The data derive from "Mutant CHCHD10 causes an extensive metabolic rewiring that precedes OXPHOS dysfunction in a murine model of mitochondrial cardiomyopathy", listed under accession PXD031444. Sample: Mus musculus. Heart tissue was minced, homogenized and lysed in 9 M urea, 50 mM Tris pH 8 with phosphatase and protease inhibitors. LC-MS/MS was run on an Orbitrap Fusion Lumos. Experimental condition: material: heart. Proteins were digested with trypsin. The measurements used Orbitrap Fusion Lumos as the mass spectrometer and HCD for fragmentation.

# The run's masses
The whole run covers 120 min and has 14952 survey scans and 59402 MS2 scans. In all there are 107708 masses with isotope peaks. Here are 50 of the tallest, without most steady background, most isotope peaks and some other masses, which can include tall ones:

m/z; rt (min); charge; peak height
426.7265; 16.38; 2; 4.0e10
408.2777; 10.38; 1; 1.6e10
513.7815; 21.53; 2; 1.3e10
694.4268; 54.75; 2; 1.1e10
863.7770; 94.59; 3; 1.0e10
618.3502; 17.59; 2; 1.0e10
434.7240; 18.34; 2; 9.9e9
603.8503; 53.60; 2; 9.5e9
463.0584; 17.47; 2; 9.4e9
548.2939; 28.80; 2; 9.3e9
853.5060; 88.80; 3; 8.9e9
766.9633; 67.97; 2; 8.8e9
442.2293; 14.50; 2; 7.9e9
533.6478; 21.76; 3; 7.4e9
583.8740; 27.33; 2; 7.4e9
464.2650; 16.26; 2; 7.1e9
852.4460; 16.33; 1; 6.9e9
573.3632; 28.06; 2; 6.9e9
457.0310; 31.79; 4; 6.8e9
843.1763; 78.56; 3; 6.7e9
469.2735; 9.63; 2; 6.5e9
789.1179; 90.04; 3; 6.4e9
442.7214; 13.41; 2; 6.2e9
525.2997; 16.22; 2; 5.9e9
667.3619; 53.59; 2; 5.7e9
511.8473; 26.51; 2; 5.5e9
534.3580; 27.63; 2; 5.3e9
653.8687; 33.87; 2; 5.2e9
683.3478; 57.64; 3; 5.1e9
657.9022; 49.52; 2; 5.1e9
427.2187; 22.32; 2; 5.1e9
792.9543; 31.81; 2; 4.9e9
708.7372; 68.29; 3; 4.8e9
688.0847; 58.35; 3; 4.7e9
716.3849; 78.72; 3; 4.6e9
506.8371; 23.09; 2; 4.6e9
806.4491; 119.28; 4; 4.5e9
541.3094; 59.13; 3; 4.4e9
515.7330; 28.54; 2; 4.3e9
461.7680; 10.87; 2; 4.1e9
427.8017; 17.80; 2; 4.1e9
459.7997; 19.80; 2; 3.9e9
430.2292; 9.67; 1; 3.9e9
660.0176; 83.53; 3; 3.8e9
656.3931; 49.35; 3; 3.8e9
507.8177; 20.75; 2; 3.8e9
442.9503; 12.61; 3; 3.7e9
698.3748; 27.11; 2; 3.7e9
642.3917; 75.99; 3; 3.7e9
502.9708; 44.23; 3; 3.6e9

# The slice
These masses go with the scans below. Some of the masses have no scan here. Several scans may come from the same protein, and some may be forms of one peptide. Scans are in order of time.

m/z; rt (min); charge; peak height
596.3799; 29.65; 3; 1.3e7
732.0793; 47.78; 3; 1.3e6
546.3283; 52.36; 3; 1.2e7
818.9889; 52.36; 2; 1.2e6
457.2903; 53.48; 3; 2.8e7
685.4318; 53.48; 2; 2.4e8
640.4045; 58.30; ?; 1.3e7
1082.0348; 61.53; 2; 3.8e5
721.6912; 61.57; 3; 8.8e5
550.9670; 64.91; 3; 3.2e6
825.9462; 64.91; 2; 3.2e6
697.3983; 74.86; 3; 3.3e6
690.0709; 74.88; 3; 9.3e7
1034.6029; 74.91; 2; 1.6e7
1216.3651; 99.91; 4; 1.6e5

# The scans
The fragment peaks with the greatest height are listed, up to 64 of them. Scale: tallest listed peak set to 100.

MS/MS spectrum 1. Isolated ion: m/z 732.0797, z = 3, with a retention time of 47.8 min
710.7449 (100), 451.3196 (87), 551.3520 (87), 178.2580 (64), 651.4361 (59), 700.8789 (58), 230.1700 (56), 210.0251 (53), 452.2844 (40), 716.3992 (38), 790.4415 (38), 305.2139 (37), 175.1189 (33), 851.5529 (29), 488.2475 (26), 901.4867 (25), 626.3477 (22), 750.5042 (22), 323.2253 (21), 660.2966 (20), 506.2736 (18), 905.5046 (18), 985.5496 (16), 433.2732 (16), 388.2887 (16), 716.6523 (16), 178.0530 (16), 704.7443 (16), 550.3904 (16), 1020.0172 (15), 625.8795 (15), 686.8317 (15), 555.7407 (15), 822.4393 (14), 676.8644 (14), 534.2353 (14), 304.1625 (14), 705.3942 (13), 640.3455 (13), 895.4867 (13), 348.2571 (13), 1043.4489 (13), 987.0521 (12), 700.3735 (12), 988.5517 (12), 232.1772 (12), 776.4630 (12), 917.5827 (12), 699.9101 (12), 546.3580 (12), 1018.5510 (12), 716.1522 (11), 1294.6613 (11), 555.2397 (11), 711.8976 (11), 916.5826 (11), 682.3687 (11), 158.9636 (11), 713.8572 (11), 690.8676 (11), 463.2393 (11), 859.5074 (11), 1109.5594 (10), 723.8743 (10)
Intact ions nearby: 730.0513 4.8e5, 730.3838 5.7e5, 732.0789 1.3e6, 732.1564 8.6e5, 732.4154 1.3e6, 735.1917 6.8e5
Potential peptides: {"[TMTpro]-FVPQEM[Oxidation]GPHTVTVK[TMTpro]": "confident"}
Peak assignments:
710.7449 (100) <precursor-CH4SO³⁺>, 451.3196 (87) <y1>, 551.3520 (87) <b2>, 178.2580 (64) <unknown>, 651.4361 (59) <y3>, 700.8789 (58) <y10-H2O²⁺>, 230.1700 (56) <unknown>, 210.0251 (53) <unknown>, 452.2844 (40) <b1>, 716.3992 (38) <unknown>, 790.4415 (38) <y12-CH4SO²⁺>, 305.2139 (37) <intact tag>, 175.1189 (33) <unknown>, 851.5529 (29) <y5>, 488.2475 (26) <unknown>, 901.4867 (25) <unknown>, 626.3477 (22) <unknown>, 750.5042 (22) <y4>, 323.2253 (21) <unknown>, 660.2966 (20) <unknown>, 506.2736 (18) <unknown>, 905.5046 (18) <b5>, 985.5496 (16) <unknown>, 433.2732 (16) <unknown>, 388.2887 (16) <unknown>, 716.6523 (16) <unknown>, 178.0530 (16) <unknown>, 704.7443 (16) <unknown>, 550.3904 (16) <y2>, 1020.0172 (15) <unknown>, 625.8795 (15) <unknown>, 686.8317 (15) <unknown>, 555.7407 (15) <unknown>, 822.4393 (14) <y12²⁺>, 676.8644 (14) <unknown>, 534.2353 (14) <unknown>, 304.1625 (14) <unknown>, 705.3942 (13) <unknown>, 640.3455 (13) <unknown>, 895.4867 (13) <unknown>, 348.2571 (13) <unknown>, 1043.4489 (13) <unknown>, 987.0521 (12) <unknown>, 700.3735 (12) <unknown>, 988.5517 (12) <unknown>, 232.1772 (12) <unknown>, 776.4630 (12) <b4>, 917.5827 (12) <unknown>, 699.9101 (12) <unknown>, 546.3580 (12) <unknown>, 1018.5510 (12) <unknown>, 716.1522 (11) <unknown>, 1294.6613 (11) <unknown>, 555.2397 (11) <unknown>, 711.8976 (11) <unknown>, 916.5826 (11) <unknown>, 682.3687 (11) <unknown>, 158.9636 (11) <unknown>, 713.8572 (11) <b10-H2O²⁺>, 690.8676 (11) <unknown>, 463.2393 (11) <unknown>, 859.5074 (11) <unknown>, 1109.5594 (10) <b7>, 723.8743 (10) <unknown>

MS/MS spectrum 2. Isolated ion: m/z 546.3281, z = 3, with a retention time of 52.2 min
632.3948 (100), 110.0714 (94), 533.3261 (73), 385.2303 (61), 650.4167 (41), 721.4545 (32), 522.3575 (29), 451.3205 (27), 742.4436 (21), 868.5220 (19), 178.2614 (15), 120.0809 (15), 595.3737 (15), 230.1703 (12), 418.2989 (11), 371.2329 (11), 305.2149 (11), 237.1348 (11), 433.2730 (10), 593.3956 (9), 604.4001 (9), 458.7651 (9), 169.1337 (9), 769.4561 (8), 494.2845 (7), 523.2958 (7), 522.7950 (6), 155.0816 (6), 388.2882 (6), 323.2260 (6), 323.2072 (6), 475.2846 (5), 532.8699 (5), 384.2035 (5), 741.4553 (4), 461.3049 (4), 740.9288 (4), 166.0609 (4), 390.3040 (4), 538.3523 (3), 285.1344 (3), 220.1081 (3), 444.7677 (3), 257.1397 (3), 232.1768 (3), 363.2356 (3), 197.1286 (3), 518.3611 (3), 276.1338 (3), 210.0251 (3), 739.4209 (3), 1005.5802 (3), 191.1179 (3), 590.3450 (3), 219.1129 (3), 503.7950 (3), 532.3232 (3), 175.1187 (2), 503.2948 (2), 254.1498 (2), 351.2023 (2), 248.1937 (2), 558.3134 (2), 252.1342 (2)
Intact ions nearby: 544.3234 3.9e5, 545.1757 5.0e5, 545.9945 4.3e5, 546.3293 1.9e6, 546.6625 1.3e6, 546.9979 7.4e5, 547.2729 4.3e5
Potential peptides: {"[TMTpro]-LDVHFAGAAK[TMTpro]": "confident"}
Peak assignments:
632.3948 (100) <b3>, 110.0714 (94) <H immonium>, 533.3261 (73) <b2>, 385.2303 (61) <b4²⁺>, 650.4167 (41) <y4>, 721.4545 (32) <y5>, 522.3575 (29) <y2>, 451.3205 (27) <y1>, 742.4436 (21) <unknown>, 868.5220 (19) <y6>, 178.2614 (15) <unknown>, 120.0809 (15) <F immonium>, 595.3737 (15) <unknown>, 230.1703 (12) <unknown>, 418.2989 (11) <b1>, 371.2329 (11) <unknown>, 305.2149 (11) <intact tag>, 237.1348 (11) <int. VH>, 433.2730 (10) <unknown>, 593.3956 (9) <y3>, 604.4001 (9) <a3>, 458.7651 (9) <b5²⁺>, 169.1337 (9) <unknown>, 769.4561 (8) <b4>, 494.2845 (7) <b6²⁺>, 523.2958 (7) <b7²⁺+i>, 522.7950 (6) <b7²⁺>, 155.0816 (6) <unknown>, 388.2882 (6) <unknown>, 323.2260 (6) <unknown>, 323.2072 (6) <unknown>, 475.2846 (5) <unknown>, 532.8699 (5) <unknown>, 384.2035 (5) <int. VHF>, 741.4553 (4) <a4>, 461.3049 (4) <unknown>, 740.9288 (4) <unknown>, 166.0609 (4) <unknown>, 390.3040 (4) <a1>, 538.3523 (3) <unknown>, 285.1344 (3) <int. HF>, 220.1081 (3) <unknown>, 444.7677 (3) <unknown>, 257.1397 (3) <int. HF-CO>, 232.1768 (3) <unknown>, 363.2356 (3) <unknown>, 197.1286 (3) <unknown>, 518.3611 (3) <unknown>, 276.1338 (3) <int. FAG>, 210.0251 (3) <unknown>, 739.4209 (3) <unknown>, 1005.5802 (3) <y7>, 191.1179 (3) <int. FA-CO>, 590.3450 (3) <unknown>, 219.1129 (3) <int. FA>, 503.7950 (3) <y7²⁺+i>, 532.3232 (3) <unknown>, 175.1187 (2) <unknown>, 503.2948 (2) <y7²⁺>, 254.1498 (2) <unknown>, 351.2023 (2) <unknown>, 248.1937 (2) <unknown>, 558.3134 (2) <b8²⁺>, 252.1342 (2) <unknown>

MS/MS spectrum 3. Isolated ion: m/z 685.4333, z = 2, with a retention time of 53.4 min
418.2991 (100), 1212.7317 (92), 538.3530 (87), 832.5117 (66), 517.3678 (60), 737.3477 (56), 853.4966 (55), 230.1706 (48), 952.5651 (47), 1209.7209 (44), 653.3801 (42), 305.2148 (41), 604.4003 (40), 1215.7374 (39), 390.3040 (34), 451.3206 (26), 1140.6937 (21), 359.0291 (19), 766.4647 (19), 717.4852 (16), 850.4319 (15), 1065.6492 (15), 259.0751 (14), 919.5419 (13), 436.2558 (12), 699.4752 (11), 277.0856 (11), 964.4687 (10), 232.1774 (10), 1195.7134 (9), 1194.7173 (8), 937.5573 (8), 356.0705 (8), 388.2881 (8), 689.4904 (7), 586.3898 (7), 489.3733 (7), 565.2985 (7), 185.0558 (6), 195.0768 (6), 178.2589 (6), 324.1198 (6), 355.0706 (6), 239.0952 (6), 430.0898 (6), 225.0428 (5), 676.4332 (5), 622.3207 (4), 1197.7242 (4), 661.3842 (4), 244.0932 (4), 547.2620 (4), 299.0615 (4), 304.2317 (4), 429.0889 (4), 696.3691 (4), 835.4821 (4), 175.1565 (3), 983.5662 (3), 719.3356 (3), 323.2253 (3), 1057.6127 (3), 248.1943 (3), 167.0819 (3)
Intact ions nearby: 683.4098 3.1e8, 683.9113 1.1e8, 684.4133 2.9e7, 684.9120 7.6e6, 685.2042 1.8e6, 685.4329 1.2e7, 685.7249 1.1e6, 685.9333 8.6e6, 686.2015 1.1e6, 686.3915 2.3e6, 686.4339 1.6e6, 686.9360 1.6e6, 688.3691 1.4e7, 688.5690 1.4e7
Potential peptides: {"[TMTpro]-LVSIDSK[TMTpro]": "confident"}
Peak assignments:
418.2991 (100) <b1>, 1212.7317 (92) <unknown>, 538.3530 (87) <y2>, 832.5117 (66) <b5>, 517.3678 (60) <b2>, 737.3477 (56) <unknown>, 853.4966 (55) <y5>, 230.1706 (48) <unknown>, 952.5651 (47) <y6>, 1209.7209 (44) <unknown>, 653.3801 (42) <y3>, 305.2148 (41) <intact tag>, 604.4003 (40) <b3>, 1215.7374 (39) <unknown>, 390.3040 (34) <a1>, 451.3206 (26) <y1>, 1140.6937 (21) <unknown>, 359.0291 (19) <unknown>, 766.4647 (19) <y4>, 717.4852 (16) <b4>, 850.4319 (15) <unknown>, 1065.6492 (15) <unknown>, 259.0751 (14) <unknown>, 919.5419 (13) <b6>, 436.2558 (12) <unknown>, 699.4752 (11) <b4-H2O>, 277.0856 (11) <unknown>, 964.4687 (10) <unknown>, 232.1774 (10) <unknown>, 1195.7134 (9) <unknown>, 1194.7173 (8) <unknown>, 937.5573 (8) <unknown>, 356.0705 (8) <unknown>, 388.2881 (8) <unknown>, 689.4904 (7) <a4>, 586.3898 (7) <b3-H2O>, 489.3733 (7) <a2>, 565.2985 (7) <unknown>, 185.0558 (6) <unknown>, 195.0768 (6) <unknown>, 178.2589 (6) <unknown>, 324.1198 (6) <unknown>, 355.0706 (6) <unknown>, 239.0952 (6) <unknown>, 430.0898 (6) <unknown>, 225.0428 (5) <unknown>, 676.4332 (5) <precursor-H2O²⁺>, 622.3207 (4) <unknown>, 1197.7242 (4) <unknown>, 661.3842 (4) <unknown>, 244.0932 (4) <unknown>, 547.2620 (4) <unknown>, 299.0615 (4) <unknown>, 304.2317 (4) <unknown>, 429.0889 (4) <unknown>, 696.3691 (4) <unknown>, 835.4821 (4) <y5-H2O>, 175.1565 (3) <unknown>, 983.5662 (3) <unknown>, 719.3356 (3) <unknown>, 323.2253 (3) <unknown>, 1057.6127 (3) <unknown>, 248.1943 (3) <unknown>, 167.0819 (3) <unknown>

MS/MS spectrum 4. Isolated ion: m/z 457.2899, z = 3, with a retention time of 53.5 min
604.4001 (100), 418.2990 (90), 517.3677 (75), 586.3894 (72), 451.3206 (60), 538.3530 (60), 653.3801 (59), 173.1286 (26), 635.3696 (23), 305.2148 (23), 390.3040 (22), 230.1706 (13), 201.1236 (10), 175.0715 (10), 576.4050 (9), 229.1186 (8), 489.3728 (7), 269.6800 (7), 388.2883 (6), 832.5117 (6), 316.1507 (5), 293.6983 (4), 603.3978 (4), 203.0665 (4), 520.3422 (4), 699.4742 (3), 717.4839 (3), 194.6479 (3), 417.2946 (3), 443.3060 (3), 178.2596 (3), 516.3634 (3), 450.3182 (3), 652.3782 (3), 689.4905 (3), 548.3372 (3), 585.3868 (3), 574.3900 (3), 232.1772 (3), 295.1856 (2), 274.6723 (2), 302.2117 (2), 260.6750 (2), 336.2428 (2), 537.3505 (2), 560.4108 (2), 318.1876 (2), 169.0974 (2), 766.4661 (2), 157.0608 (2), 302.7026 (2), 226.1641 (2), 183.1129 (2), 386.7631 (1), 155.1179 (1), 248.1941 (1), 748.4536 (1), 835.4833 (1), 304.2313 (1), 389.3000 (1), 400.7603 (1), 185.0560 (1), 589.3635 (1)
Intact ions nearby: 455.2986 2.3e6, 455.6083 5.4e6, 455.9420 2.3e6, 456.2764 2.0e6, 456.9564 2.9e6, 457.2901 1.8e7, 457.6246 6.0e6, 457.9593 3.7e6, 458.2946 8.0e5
Same neutral mass as scan 3, in a different charge state and at about the same time. Shared peaks include that scan's b2, b3, b4, b5, y1, y2, y3 and y4.
Potential peptides: {"[TMTpro]-LVSIDSK[TMTpro]": "confident"}
Peak assignments:
604.4001 (100) <b3>, 418.2990 (90) <b1>, 517.3677 (75) <b2>, 586.3894 (72) <b3-H2O>, 451.3206 (60) <y1>, 538.3530 (60) <y2>, 653.3801 (59) <y3>, 173.1286 (26) <int. SI-CO>, 635.3696 (23) <y3-H2O>, 305.2148 (23) <intact tag>, 390.3040 (22) <a1>, 230.1706 (13) <unknown>, 201.1236 (10) <int. SI>, 175.0715 (10) <int. DS-CO>, 576.4050 (9) <a3>, 229.1186 (8) <int. ID>, 489.3728 (7) <a2>, 269.6800 (7) <y2²⁺>, 388.2883 (6) <unknown>, 832.5117 (6) <b5>, 316.1507 (5) <int. SID>, 293.6983 (4) <unknown>, 603.3978 (4) <unknown>, 203.0665 (4) <int. DS>, 520.3422 (4) <y2-H2O>, 699.4742 (3) <b4-H2O>, 717.4839 (3) <b4>, 194.6479 (3) <unknown>, 417.2946 (3) <unknown>, 443.3060 (3) <unknown>, 178.2596 (3) <unknown>, 516.3634 (3) <unknown>, 450.3182 (3) <unknown>, 652.3782 (3) <unknown>, 689.4905 (3) <a4>, 548.3372 (3) <unknown>, 585.3868 (3) <unknown>, 574.3900 (3) <unknown>, 232.1772 (3) <unknown>, 295.1856 (2) <unknown>, 274.6723 (2) <unknown>, 302.2117 (2) <unknown>, 260.6750 (2) <y2-H2O²⁺>, 336.2428 (2) <unknown>, 537.3505 (2) <unknown>, 560.4108 (2) <unknown>, 318.1876 (2) <y3-H2O²⁺>, 169.0974 (2) <unknown>, 766.4661 (2) <y4>, 157.0608 (2) <unknown>, 302.7026 (2) <unknown>, 226.1641 (2) <y1²⁺>, 183.1129 (2) <int. SI-H2O>, 386.7631 (1) <unknown>, 155.1179 (1) <unknown>, 248.1941 (1) <unknown>, 748.4536 (1) <y4-H2O>, 835.4833 (1) <y5-H2O>, 304.2313 (1) <unknown>, 389.3000 (1) <unknown>, 400.7603 (1) <unknown>, 185.0560 (1) <int. DS-H2O>, 589.3635 (1) <unknown>

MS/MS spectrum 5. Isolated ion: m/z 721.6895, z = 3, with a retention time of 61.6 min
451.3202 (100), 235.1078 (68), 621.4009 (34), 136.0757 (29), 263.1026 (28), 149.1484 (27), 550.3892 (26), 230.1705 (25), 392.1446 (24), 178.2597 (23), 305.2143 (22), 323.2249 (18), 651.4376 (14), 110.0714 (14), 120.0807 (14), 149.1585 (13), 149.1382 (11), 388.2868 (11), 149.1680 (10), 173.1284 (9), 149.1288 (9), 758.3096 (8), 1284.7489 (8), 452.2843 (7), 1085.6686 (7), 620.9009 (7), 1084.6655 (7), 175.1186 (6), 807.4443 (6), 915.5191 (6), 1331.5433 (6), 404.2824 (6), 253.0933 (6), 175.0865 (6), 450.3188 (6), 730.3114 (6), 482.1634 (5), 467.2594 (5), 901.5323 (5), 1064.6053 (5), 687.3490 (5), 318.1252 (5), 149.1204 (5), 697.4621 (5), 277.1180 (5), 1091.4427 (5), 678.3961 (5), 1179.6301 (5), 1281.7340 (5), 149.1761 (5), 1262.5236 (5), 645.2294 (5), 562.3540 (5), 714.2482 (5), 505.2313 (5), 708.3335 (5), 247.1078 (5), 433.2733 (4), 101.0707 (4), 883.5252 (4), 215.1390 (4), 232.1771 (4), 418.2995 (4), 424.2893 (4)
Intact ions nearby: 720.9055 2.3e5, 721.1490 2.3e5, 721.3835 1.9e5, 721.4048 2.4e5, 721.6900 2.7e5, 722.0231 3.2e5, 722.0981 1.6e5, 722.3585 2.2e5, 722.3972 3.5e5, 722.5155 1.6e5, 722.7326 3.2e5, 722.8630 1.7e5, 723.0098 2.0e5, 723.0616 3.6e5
Potential peptides: {"DFEIIDNHDYSYTVK[TMTpro]": "confident"}
Peak assignments:
451.3202 (100) <y1>, 235.1078 (68) <a2>, 621.4009 (34) <unknown>, 136.0757 (29) <Y immonium>, 263.1026 (28) <b2>, 149.1484 (27) <unknown>, 550.3892 (26) <y2>, 230.1705 (25) <unknown>, 392.1446 (24) <b3>, 178.2597 (23) <unknown>, 305.2143 (22) <intact tag>, 323.2249 (18) <unknown>, 651.4376 (14) <y3>, 110.0714 (14) <H immonium>, 120.0807 (14) <F immonium>, 149.1585 (13) <unknown>, 149.1382 (11) <unknown>, 388.2868 (11) <unknown>, 149.1680 (10) <unknown>, 173.1284 (9) <unknown>, 149.1288 (9) <unknown>, 758.3096 (8) <unknown>, 1284.7489 (8) <unknown>, 452.2843 (7) <unknown>, 1085.6686 (7) <unknown>, 620.9009 (7) <unknown>, 1084.6655 (7) <unknown>, 175.1186 (6) <unknown>, 807.4443 (6) <unknown>, 915.5191 (6) <unknown>, 1331.5433 (6) <b11-H2O>, 404.2824 (6) <unknown>, 253.0933 (6) <int. HD>, 175.0865 (6) <unknown>, 450.3188 (6) <unknown>, 730.3114 (6) <unknown>, 482.1634 (5) <int. DNHD>, 467.2594 (5) <unknown>, 901.5323 (5) <y5>, 1064.6053 (5) <y6>, 687.3490 (5) <unknown>, 318.1252 (5) <unknown>, 149.1204 (5) <unknown>, 697.4621 (5) <unknown>, 277.1180 (5) <int. FE>, 1091.4427 (5) <unknown>, 678.3961 (5) <unknown>, 1179.6301 (5) <y7>, 1281.7340 (5) <unknown>, 149.1761 (5) <unknown>, 1262.5236 (5) <b10>, 645.2294 (5) <unknown>, 562.3540 (5) <unknown>, 714.2482 (5) <unknown>, 505.2313 (5) <b4>, 708.3335 (5) <unknown>, 247.1078 (5) <unknown>, 433.2733 (4) <unknown>, 101.0707 (4) <unknown>, 883.5252 (4) <y5-H2O>, 215.1390 (4) <unknown>, 232.1771 (4) <unknown>, 418.2995 (4) <unknown>, 424.2893 (4) <unknown>

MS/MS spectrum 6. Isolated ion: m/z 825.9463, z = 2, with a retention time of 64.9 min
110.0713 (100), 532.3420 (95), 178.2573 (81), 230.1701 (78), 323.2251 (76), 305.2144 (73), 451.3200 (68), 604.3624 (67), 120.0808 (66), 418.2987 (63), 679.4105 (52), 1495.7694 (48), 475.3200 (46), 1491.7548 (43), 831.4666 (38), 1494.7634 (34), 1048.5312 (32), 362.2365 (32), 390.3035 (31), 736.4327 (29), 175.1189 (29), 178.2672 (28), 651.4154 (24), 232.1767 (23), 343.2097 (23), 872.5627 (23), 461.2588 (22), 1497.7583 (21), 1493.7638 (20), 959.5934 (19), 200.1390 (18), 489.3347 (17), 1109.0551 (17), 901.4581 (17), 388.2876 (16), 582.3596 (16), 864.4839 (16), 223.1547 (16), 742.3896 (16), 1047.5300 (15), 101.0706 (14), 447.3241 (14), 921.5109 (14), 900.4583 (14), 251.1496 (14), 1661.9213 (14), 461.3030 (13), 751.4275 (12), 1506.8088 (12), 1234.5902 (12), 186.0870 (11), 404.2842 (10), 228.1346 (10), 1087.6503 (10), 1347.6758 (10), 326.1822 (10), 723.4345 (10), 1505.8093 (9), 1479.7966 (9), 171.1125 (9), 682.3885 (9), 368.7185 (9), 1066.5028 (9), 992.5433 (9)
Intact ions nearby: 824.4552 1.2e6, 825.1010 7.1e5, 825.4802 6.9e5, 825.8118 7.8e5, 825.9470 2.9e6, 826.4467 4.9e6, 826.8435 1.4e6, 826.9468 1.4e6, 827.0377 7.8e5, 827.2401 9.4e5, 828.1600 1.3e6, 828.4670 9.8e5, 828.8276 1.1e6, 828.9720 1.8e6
Potential peptides: {"[TMTpro]-LADFGTC[Carbamidomethyl]MK[TMTpro]": "confident"}
Peak assignments:
110.0713 (100) <unknown>, 532.3420 (95) <unknown>, 178.2573 (81) <unknown>, 230.1701 (78) <unknown>, 323.2251 (76) <unknown>, 305.2144 (73) <intact tag>, 451.3200 (68) <y1>, 604.3624 (67) <b3>, 120.0808 (66) <F immonium>, 418.2987 (63) <b1>, 679.4105 (52) <unknown>, 1495.7694 (48) <unknown>, 475.3200 (46) <unknown>, 1491.7548 (43) <unknown>, 831.4666 (38) <unknown>, 1494.7634 (34) <unknown>, 1048.5312 (32) <unknown>, 362.2365 (32) <unknown>, 390.3035 (31) <a1>, 736.4327 (29) <unknown>, 175.1189 (29) <unknown>, 178.2672 (28) <unknown>, 651.4154 (24) <unknown>, 232.1767 (23) <unknown>, 343.2097 (23) <unknown>, 872.5627 (23) <unknown>, 461.2588 (22) <unknown>, 1497.7583 (21) <unknown>, 1493.7638 (20) <unknown>, 959.5934 (19) <unknown>, 200.1390 (18) <unknown>, 489.3347 (17) <b2>, 1109.0551 (17) <unknown>, 901.4581 (17) <unknown>, 388.2876 (16) <unknown>, 582.3596 (16) <y2>, 864.4839 (16) <unknown>, 223.1547 (16) <unknown>, 742.3896 (16) <y3>, 1047.5300 (15) <y6>, 101.0706 (14) <unknown>, 447.3241 (14) <unknown>, 921.5109 (14) <unknown>, 900.4583 (14) <y5>, 251.1496 (14) <unknown>, 1661.9213 (14) <unknown>, 461.3030 (13) <unknown>, 751.4275 (12) <b4>, 1506.8088 (12) <unknown>, 1234.5902 (12) <unknown>, 186.0870 (11) <unknown>, 404.2842 (10) <unknown>, 228.1346 (10) <unknown>, 1087.6503 (10) <unknown>, 1347.6758 (10) <unknown>, 326.1822 (10) <unknown>, 723.4345 (10) <a4>, 1505.8093 (9) <unknown>, 1479.7966 (9) <unknown>, 171.1125 (9) <unknown>, 682.3885 (9) <unknown>, 368.7185 (9) <unknown>, 1066.5028 (9) <unknown>, 992.5433 (9) <unknown>

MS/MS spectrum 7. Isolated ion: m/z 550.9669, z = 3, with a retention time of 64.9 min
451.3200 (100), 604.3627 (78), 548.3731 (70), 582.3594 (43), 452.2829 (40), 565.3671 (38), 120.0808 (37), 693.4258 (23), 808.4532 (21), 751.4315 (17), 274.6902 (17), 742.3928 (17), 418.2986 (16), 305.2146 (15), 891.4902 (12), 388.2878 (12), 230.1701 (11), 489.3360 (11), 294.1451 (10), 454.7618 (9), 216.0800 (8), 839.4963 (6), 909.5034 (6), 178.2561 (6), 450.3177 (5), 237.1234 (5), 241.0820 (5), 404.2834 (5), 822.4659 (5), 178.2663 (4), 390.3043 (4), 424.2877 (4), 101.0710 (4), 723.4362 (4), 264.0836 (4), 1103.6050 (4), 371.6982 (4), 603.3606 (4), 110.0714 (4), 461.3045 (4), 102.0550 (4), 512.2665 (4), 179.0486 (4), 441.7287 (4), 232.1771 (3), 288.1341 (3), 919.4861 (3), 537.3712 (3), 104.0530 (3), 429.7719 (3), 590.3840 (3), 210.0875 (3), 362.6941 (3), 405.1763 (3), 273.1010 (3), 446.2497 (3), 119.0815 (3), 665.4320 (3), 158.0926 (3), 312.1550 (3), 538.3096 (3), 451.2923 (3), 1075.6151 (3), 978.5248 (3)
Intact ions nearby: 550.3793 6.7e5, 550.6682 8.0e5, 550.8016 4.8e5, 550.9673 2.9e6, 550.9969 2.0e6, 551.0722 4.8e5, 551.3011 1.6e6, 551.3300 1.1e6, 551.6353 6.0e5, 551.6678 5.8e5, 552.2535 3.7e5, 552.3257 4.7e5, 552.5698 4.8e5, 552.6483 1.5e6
Same neutral mass as scan 6, at another charge and at about the same time. Recurring here: that scan's b1, b2, b3, b4, y1, y2 and y3.
Potential peptides: {"[TMTpro]-LADFGTC[Carbamidomethyl]MK[TMTpro]": "confident"}
Peak assignments:
451.3200 (100) <y1>, 604.3627 (78) <b3>, 548.3731 (70) <unknown>, 582.3594 (43) <y2>, 452.2829 (40) <unknown>, 565.3671 (38) <unknown>, 120.0808 (37) <F immonium>, 693.4258 (23) <unknown>, 808.4532 (21) <b5>, 751.4315 (17) <b4>, 274.6902 (17) <unknown>, 742.3928 (17) <y3>, 418.2986 (16) <b1>, 305.2146 (15) <intact tag>, 891.4902 (12) <b6-H2O>, 388.2878 (12) <unknown>, 230.1701 (11) <unknown>, 489.3360 (11) <b2>, 294.1451 (10) <unknown>, 454.7618 (9) <unknown>, 216.0800 (8) <unknown>, 839.4963 (6) <unknown>, 909.5034 (6) <b6>, 178.2561 (6) <unknown>, 450.3177 (5) <unknown>, 237.1234 (5) <unknown>, 241.0820 (5) <unknown>, 404.2834 (5) <unknown>, 822.4659 (5) <unknown>, 178.2663 (4) <unknown>, 390.3043 (4) <a1>, 424.2877 (4) <unknown>, 101.0710 (4) <unknown>, 723.4362 (4) <a4>, 264.0836 (4) <unknown>, 1103.6050 (4) <unknown>, 371.6982 (4) <y3²⁺>, 603.3606 (4) <unknown>, 110.0714 (4) <unknown>, 461.3045 (4) <unknown>, 102.0550 (4) <unknown>, 512.2665 (4) <unknown>, 179.0486 (4) <unknown>, 441.7287 (4) <y5-H2O²⁺>, 232.1771 (3) <unknown>, 288.1341 (3) <unknown>, 919.4861 (3) <unknown>, 537.3712 (3) <unknown>, 104.0530 (3) <M immonium>, 429.7719 (3) <unknown>, 590.3840 (3) <unknown>, 210.0875 (3) <unknown>, 362.6941 (3) <unknown>, 405.1763 (3) <unknown>, 273.1010 (3) <unknown>, 446.2497 (3) <unknown>, 119.0815 (3) <unknown>, 665.4320 (3) <unknown>, 158.0926 (3) <unknown>, 312.1550 (3) <unknown>, 538.3096 (3) <unknown>, 451.2923 (3) <unknown>, 1075.6151 (3) <unknown>, 978.5248 (3) <unknown>

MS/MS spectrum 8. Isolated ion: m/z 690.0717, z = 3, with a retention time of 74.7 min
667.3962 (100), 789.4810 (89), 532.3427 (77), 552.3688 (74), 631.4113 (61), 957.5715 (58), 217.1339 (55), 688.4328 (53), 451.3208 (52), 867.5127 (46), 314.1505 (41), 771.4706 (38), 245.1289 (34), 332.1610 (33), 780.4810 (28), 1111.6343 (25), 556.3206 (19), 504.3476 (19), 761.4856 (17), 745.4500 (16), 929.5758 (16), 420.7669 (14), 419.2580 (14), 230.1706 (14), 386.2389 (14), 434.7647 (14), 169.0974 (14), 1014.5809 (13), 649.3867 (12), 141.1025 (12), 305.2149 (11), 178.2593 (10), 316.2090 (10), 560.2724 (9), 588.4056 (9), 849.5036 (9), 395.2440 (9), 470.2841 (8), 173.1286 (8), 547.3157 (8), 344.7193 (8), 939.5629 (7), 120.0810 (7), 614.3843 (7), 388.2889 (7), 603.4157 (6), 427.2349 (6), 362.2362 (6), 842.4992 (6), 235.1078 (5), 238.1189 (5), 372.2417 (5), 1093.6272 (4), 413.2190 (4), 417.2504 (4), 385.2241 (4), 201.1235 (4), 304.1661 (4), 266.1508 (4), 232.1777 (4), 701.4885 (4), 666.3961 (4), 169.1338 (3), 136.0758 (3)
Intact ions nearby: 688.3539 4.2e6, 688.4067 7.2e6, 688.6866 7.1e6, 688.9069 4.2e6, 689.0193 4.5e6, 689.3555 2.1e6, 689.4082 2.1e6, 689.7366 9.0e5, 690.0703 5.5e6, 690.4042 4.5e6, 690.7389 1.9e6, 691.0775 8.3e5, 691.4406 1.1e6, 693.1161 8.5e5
Potential peptides: {"[TMTpro]-GGLVGTPAPFSIDTK[TMTpro]": "confident"}
Peak assignments:
667.3962 (100) <y3>, 789.4810 (89) <b6>, 532.3427 (77) <b3>, 552.3688 (74) <y2>, 631.4113 (61) <b4>, 957.5715 (58) <b8>, 217.1339 (55) <int. PF-CO>, 688.4328 (53) <b5>, 451.3208 (52) <y1>, 867.5127 (46) <y5>, 314.1505 (41) <int. PFS-H2O>, 771.4706 (38) <b6-H2O>, 245.1289 (34) <int. PF>, 332.1610 (33) <int. PFS>, 780.4810 (28) <y4>, 1111.6343 (25) <y7>, 556.3206 (19) <y7²⁺>, 504.3476 (19) <a3>, 761.4856 (17) <a6>, 745.4500 (16) <unknown>, 929.5758 (16) <a8>, 420.7669 (14) <unknown>, 419.2580 (14) <b2>, 230.1706 (14) <unknown>, 386.2389 (14) <unknown>, 434.7647 (14) <unknown>, 169.0974 (14) <int. PA>, 1014.5809 (13) <y6>, 649.3867 (12) <y3-H2O>, 141.1025 (12) <int. PA-CO>, 305.2149 (11) <intact tag>, 178.2593 (10) <unknown>, 316.2090 (10) <unknown>, 560.2724 (9) <int. PFSID>, 588.4056 (9) <unknown>, 849.5036 (9) <y5-H2O>, 395.2440 (9) <unknown>, 470.2841 (8) <unknown>, 173.1286 (8) <int. SI-CO>, 547.3157 (8) <y7-H2O²⁺>, 344.7193 (8) <unknown>, 939.5629 (7) <b8-H2O>, 120.0810 (7) <F immonium>, 614.3843 (7) <unknown>, 388.2889 (7) <unknown>, 603.4157 (6) <a4>, 427.2349 (6) <unknown>, 362.2362 (6) <b1>, 842.4992 (6) <unknown>, 235.1078 (5) <int. FS>, 238.1189 (5) <unknown>, 372.2417 (5) <unknown>, 1093.6272 (4) <y7-H2O>, 413.2190 (4) <int. PAPF>, 417.2504 (4) <unknown>, 385.2241 (4) <unknown>, 201.1235 (4) <int. SI>, 304.1661 (4) <unknown>, 266.1508 (4) <int. PAP>, 232.1777 (4) <unknown>, 701.4885 (4) <unknown>, 666.3961 (4) <unknown>, 169.1338 (3) <unknown>, 136.0758 (3) <unknown>

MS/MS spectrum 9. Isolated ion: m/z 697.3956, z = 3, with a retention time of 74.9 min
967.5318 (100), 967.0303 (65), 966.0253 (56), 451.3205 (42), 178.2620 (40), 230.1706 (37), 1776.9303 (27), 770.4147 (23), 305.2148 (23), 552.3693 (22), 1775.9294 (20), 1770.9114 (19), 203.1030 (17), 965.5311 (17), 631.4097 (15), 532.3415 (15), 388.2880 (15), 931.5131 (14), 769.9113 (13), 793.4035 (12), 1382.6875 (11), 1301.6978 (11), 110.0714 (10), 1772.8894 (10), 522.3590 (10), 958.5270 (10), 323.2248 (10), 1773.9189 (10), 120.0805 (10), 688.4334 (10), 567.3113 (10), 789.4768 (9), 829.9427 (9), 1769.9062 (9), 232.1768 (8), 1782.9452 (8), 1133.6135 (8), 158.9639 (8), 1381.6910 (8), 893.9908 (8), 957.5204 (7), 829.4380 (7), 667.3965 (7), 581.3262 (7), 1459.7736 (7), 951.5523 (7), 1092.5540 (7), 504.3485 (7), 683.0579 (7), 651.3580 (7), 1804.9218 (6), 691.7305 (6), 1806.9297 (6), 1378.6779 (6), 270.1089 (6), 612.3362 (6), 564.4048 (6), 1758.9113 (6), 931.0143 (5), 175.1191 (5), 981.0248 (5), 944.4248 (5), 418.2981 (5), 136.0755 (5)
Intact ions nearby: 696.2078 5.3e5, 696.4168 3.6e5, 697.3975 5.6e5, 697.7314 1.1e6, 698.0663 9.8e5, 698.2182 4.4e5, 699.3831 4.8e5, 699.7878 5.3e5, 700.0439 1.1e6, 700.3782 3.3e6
Relative to scan 8, the neutral mass is about 21.97 Da heavier. Shared peaks include that scan's b3, b4, b5, b6, y1 and y2. Moved by the same mass, divided by the ion's charge: scan 8's y7 to 1133.6135, y7²⁺ to 567.3113.
Potential peptides: {"[TMTpro]-GGLVGTPAPFSIDTK[TMTpro] with a sodium ion in place of a proton (+21.982 Da) (unlocalised)": "probable"}
Peak assignments:
967.5318 (100) <unknown>, 967.0303 (65) <unknown>, 966.0253 (56) <unknown>, 451.3205 (42) <y1>, 178.2620 (40) <unknown>, 230.1706 (37) <unknown>, 1776.9303 (27) <unknown>, 770.4147 (23) <unknown>, 305.2148 (23) <intact tag>, 552.3693 (22) <y2>, 1775.9294 (20) <unknown>, 1770.9114 (19) <unknown>, 203.1030 (17) <unknown>, 965.5311 (17) <unknown>, 631.4097 (15) <b4>, 532.3415 (15) <b3>, 388.2880 (15) <unknown>, 931.5131 (14) <unknown>, 769.9113 (13) <unknown>, 793.4035 (12) <unknown>, 1382.6875 (11) <unknown>, 1301.6978 (11) <y9>, 110.0714 (10) <unknown>, 1772.8894 (10) <unknown>, 522.3590 (10) <unknown>, 958.5270 (10) <unknown>, 323.2248 (10) <unknown>, 1773.9189 (10) <unknown>, 120.0805 (10) <F immonium>, 688.4334 (10) <b5>, 567.3113 (10) <y7²⁺>, 789.4768 (9) <b6>, 829.9427 (9) <unknown>, 1769.9062 (9) <unknown>, 232.1768 (8) <unknown>, 1782.9452 (8) <unknown>, 1133.6135 (8) <y7>, 158.9639 (8) <unknown>, 1381.6910 (8) <unknown>, 893.9908 (8) <unknown>, 957.5204 (7) <unknown>, 829.4380 (7) <unknown>, 667.3965 (7) <unknown>, 581.3262 (7) <unknown>, 1459.7736 (7) <y11>, 951.5523 (7) <unknown>, 1092.5540 (7) <unknown>, 504.3485 (7) <a3>, 683.0579 (7) <unknown>, 651.3580 (7) <y9²⁺>, 1804.9218 (6) <unknown>, 691.7305 (6) <unknown>, 1806.9297 (6) <unknown>, 1378.6779 (6) <unknown>, 270.1089 (6) <unknown>, 612.3362 (6) <unknown>, 564.4048 (6) <unknown>, 1758.9113 (6) <unknown>, 931.0143 (5) <unknown>, 175.1191 (5) <unknown>, 981.0248 (5) <unknown>, 944.4248 (5) <unknown>, 418.2981 (5) <unknown>, 136.0755 (5) <unknown>

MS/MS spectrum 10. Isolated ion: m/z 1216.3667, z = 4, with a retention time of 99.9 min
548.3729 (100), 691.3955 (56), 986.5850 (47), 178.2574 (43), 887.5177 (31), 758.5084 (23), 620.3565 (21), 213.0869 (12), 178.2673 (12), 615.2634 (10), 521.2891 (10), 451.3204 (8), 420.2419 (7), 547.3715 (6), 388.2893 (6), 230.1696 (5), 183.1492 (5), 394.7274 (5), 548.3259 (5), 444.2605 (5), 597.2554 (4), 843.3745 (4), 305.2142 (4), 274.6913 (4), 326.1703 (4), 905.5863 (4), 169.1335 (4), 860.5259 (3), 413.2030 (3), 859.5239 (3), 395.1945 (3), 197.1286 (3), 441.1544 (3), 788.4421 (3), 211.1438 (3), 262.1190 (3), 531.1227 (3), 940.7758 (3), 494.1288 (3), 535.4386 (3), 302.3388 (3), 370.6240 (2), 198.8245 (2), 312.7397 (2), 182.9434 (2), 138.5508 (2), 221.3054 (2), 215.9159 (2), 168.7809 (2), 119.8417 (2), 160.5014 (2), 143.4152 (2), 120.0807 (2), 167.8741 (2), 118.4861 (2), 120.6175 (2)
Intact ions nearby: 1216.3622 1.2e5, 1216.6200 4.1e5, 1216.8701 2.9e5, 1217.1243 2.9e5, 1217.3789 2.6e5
Potential peptides: {"[TMTpro]-DTVAPVVPDLSSDIDTSNFDDLEEDK[TMTpro]GDEETFPIPK[TMTpro]": "probable"}
Peak assignments:
548.3729 (100) <y2>, 691.3955 (56) <b4>, 986.5850 (47) <b7>, 178.2574 (43) <unknown>, 887.5177 (31) <b6>, 758.5084 (23) <y4>, 620.3565 (21) <b3>, 213.0869 (12) <int. PD>, 178.2673 (12) <unknown>, 615.2634 (10) <int. PDLSSD>, 521.2891 (10) <b2>, 451.3204 (8) <y1>, 420.2419 (7) <b1>, 547.3715 (6) <unknown>, 388.2893 (6) <unknown>, 230.1696 (5) <unknown>, 183.1492 (5) <int. PI-CO>, 394.7274 (5) <unknown>, 548.3259 (5) <unknown>, 444.2605 (5) <unknown>, 597.2554 (4) <unknown>, 843.3745 (4) <unknown>, 305.2142 (4) <intact tag>, 274.6913 (4) <y2²⁺>, 326.1703 (4) <int. PDL>, 905.5863 (4) <y5>, 169.1335 (4) <int. PV-CO>, 860.5259 (3) <a6+i>, 413.2030 (3) <int. PDLS>, 859.5239 (3) <a6>, 395.1945 (3) <unknown>, 197.1286 (3) <int. PV>, 441.1544 (3) <unknown>, 788.4421 (3) <b5>, 211.1438 (3) <int. PI>, 262.1190 (3) <int. NF>, 531.1227 (3) <unknown>, 940.7758 (3) <unknown>, 494.1288 (3) <unknown>, 535.4386 (3) <unknown>, 302.3388 (3) <unknown>, 370.6240 (2) <unknown>, 198.8245 (2) <unknown>, 312.7397 (2) <unknown>, 182.9434 (2) <unknown>, 138.5508 (2) <unknown>, 221.3054 (2) <unknown>, 215.9159 (2) <unknown>, 168.7809 (2) <unknown>, 119.8417 (2) <unknown>, 160.5014 (2) <unknown>, 143.4152 (2) <unknown>, 120.0807 (2) <F immonium>, 167.8741 (2) <unknown>, 118.4861 (2) <unknown>, 120.6175 (2) <unknown>

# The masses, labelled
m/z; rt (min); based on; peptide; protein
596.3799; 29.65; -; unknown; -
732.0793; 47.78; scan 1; [TMTpro]-FVPQEM[Oxidation]GPHTVTVK[TMTpro]; Flnc
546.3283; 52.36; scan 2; [TMTpro]-LDVHFAGAAK[TMTpro]; Flnc
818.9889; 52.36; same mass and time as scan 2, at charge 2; [TMTpro]-LDVHFAGAAK[TMTpro]; Flnc
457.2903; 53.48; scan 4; [TMTpro]-LVSIDSK[TMTpro]; Flnc (or a close relative)
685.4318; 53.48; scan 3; [TMTpro]-LVSIDSK[TMTpro]; Flnc (or a close relative)
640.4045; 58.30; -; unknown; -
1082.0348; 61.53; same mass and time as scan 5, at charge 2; DFEIIDNHDYSYTVK[TMTpro]; Flnc
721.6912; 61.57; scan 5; DFEIIDNHDYSYTVK[TMTpro]; Flnc
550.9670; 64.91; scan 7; [TMTpro]-LADFGTC[Carbamidomethyl]MK[TMTpro]; Rock1 (or a close relative)
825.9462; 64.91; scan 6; [TMTpro]-LADFGTC[Carbamidomethyl]MK[TMTpro]; Rock1 (or a close relative)
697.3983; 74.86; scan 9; [TMTpro]-GGLVGTPAPFSIDTK[TMTpro] plus a sodium ion in place of a proton (+21.982 Da), site not determined; Flnc
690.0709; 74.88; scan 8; [TMTpro]-GGLVGTPAPFSIDTK[TMTpro]; Flnc
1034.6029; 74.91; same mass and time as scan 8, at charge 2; [TMTpro]-GGLVGTPAPFSIDTK[TMTpro]; Flnc
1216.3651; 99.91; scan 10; [TMTpro]-DTVAPVVPDLSSDIDTSNFDDLEEDK[TMTpro]GDEETFPIPK[TMTpro]; Rock1

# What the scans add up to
- Scans 1, 2, 3, 4, 5, 8 and 9: 5 peptides of Filamin-C (Flnc, Q8VHX6). These scans cover residues 115-121, 903-912, 918-932, 1075-1089 and 2279-2292 of its 2726 residues. 1 of the peptides could also come from a close relative.
- Scans 6, 7 and 10: 2 peptides of Rho-associated protein kinase 1 (Rock1, P70335). These scans cover residues 214-222 and 350-385 of its 1354 residues. 1 of the peptides could also come from a close relative.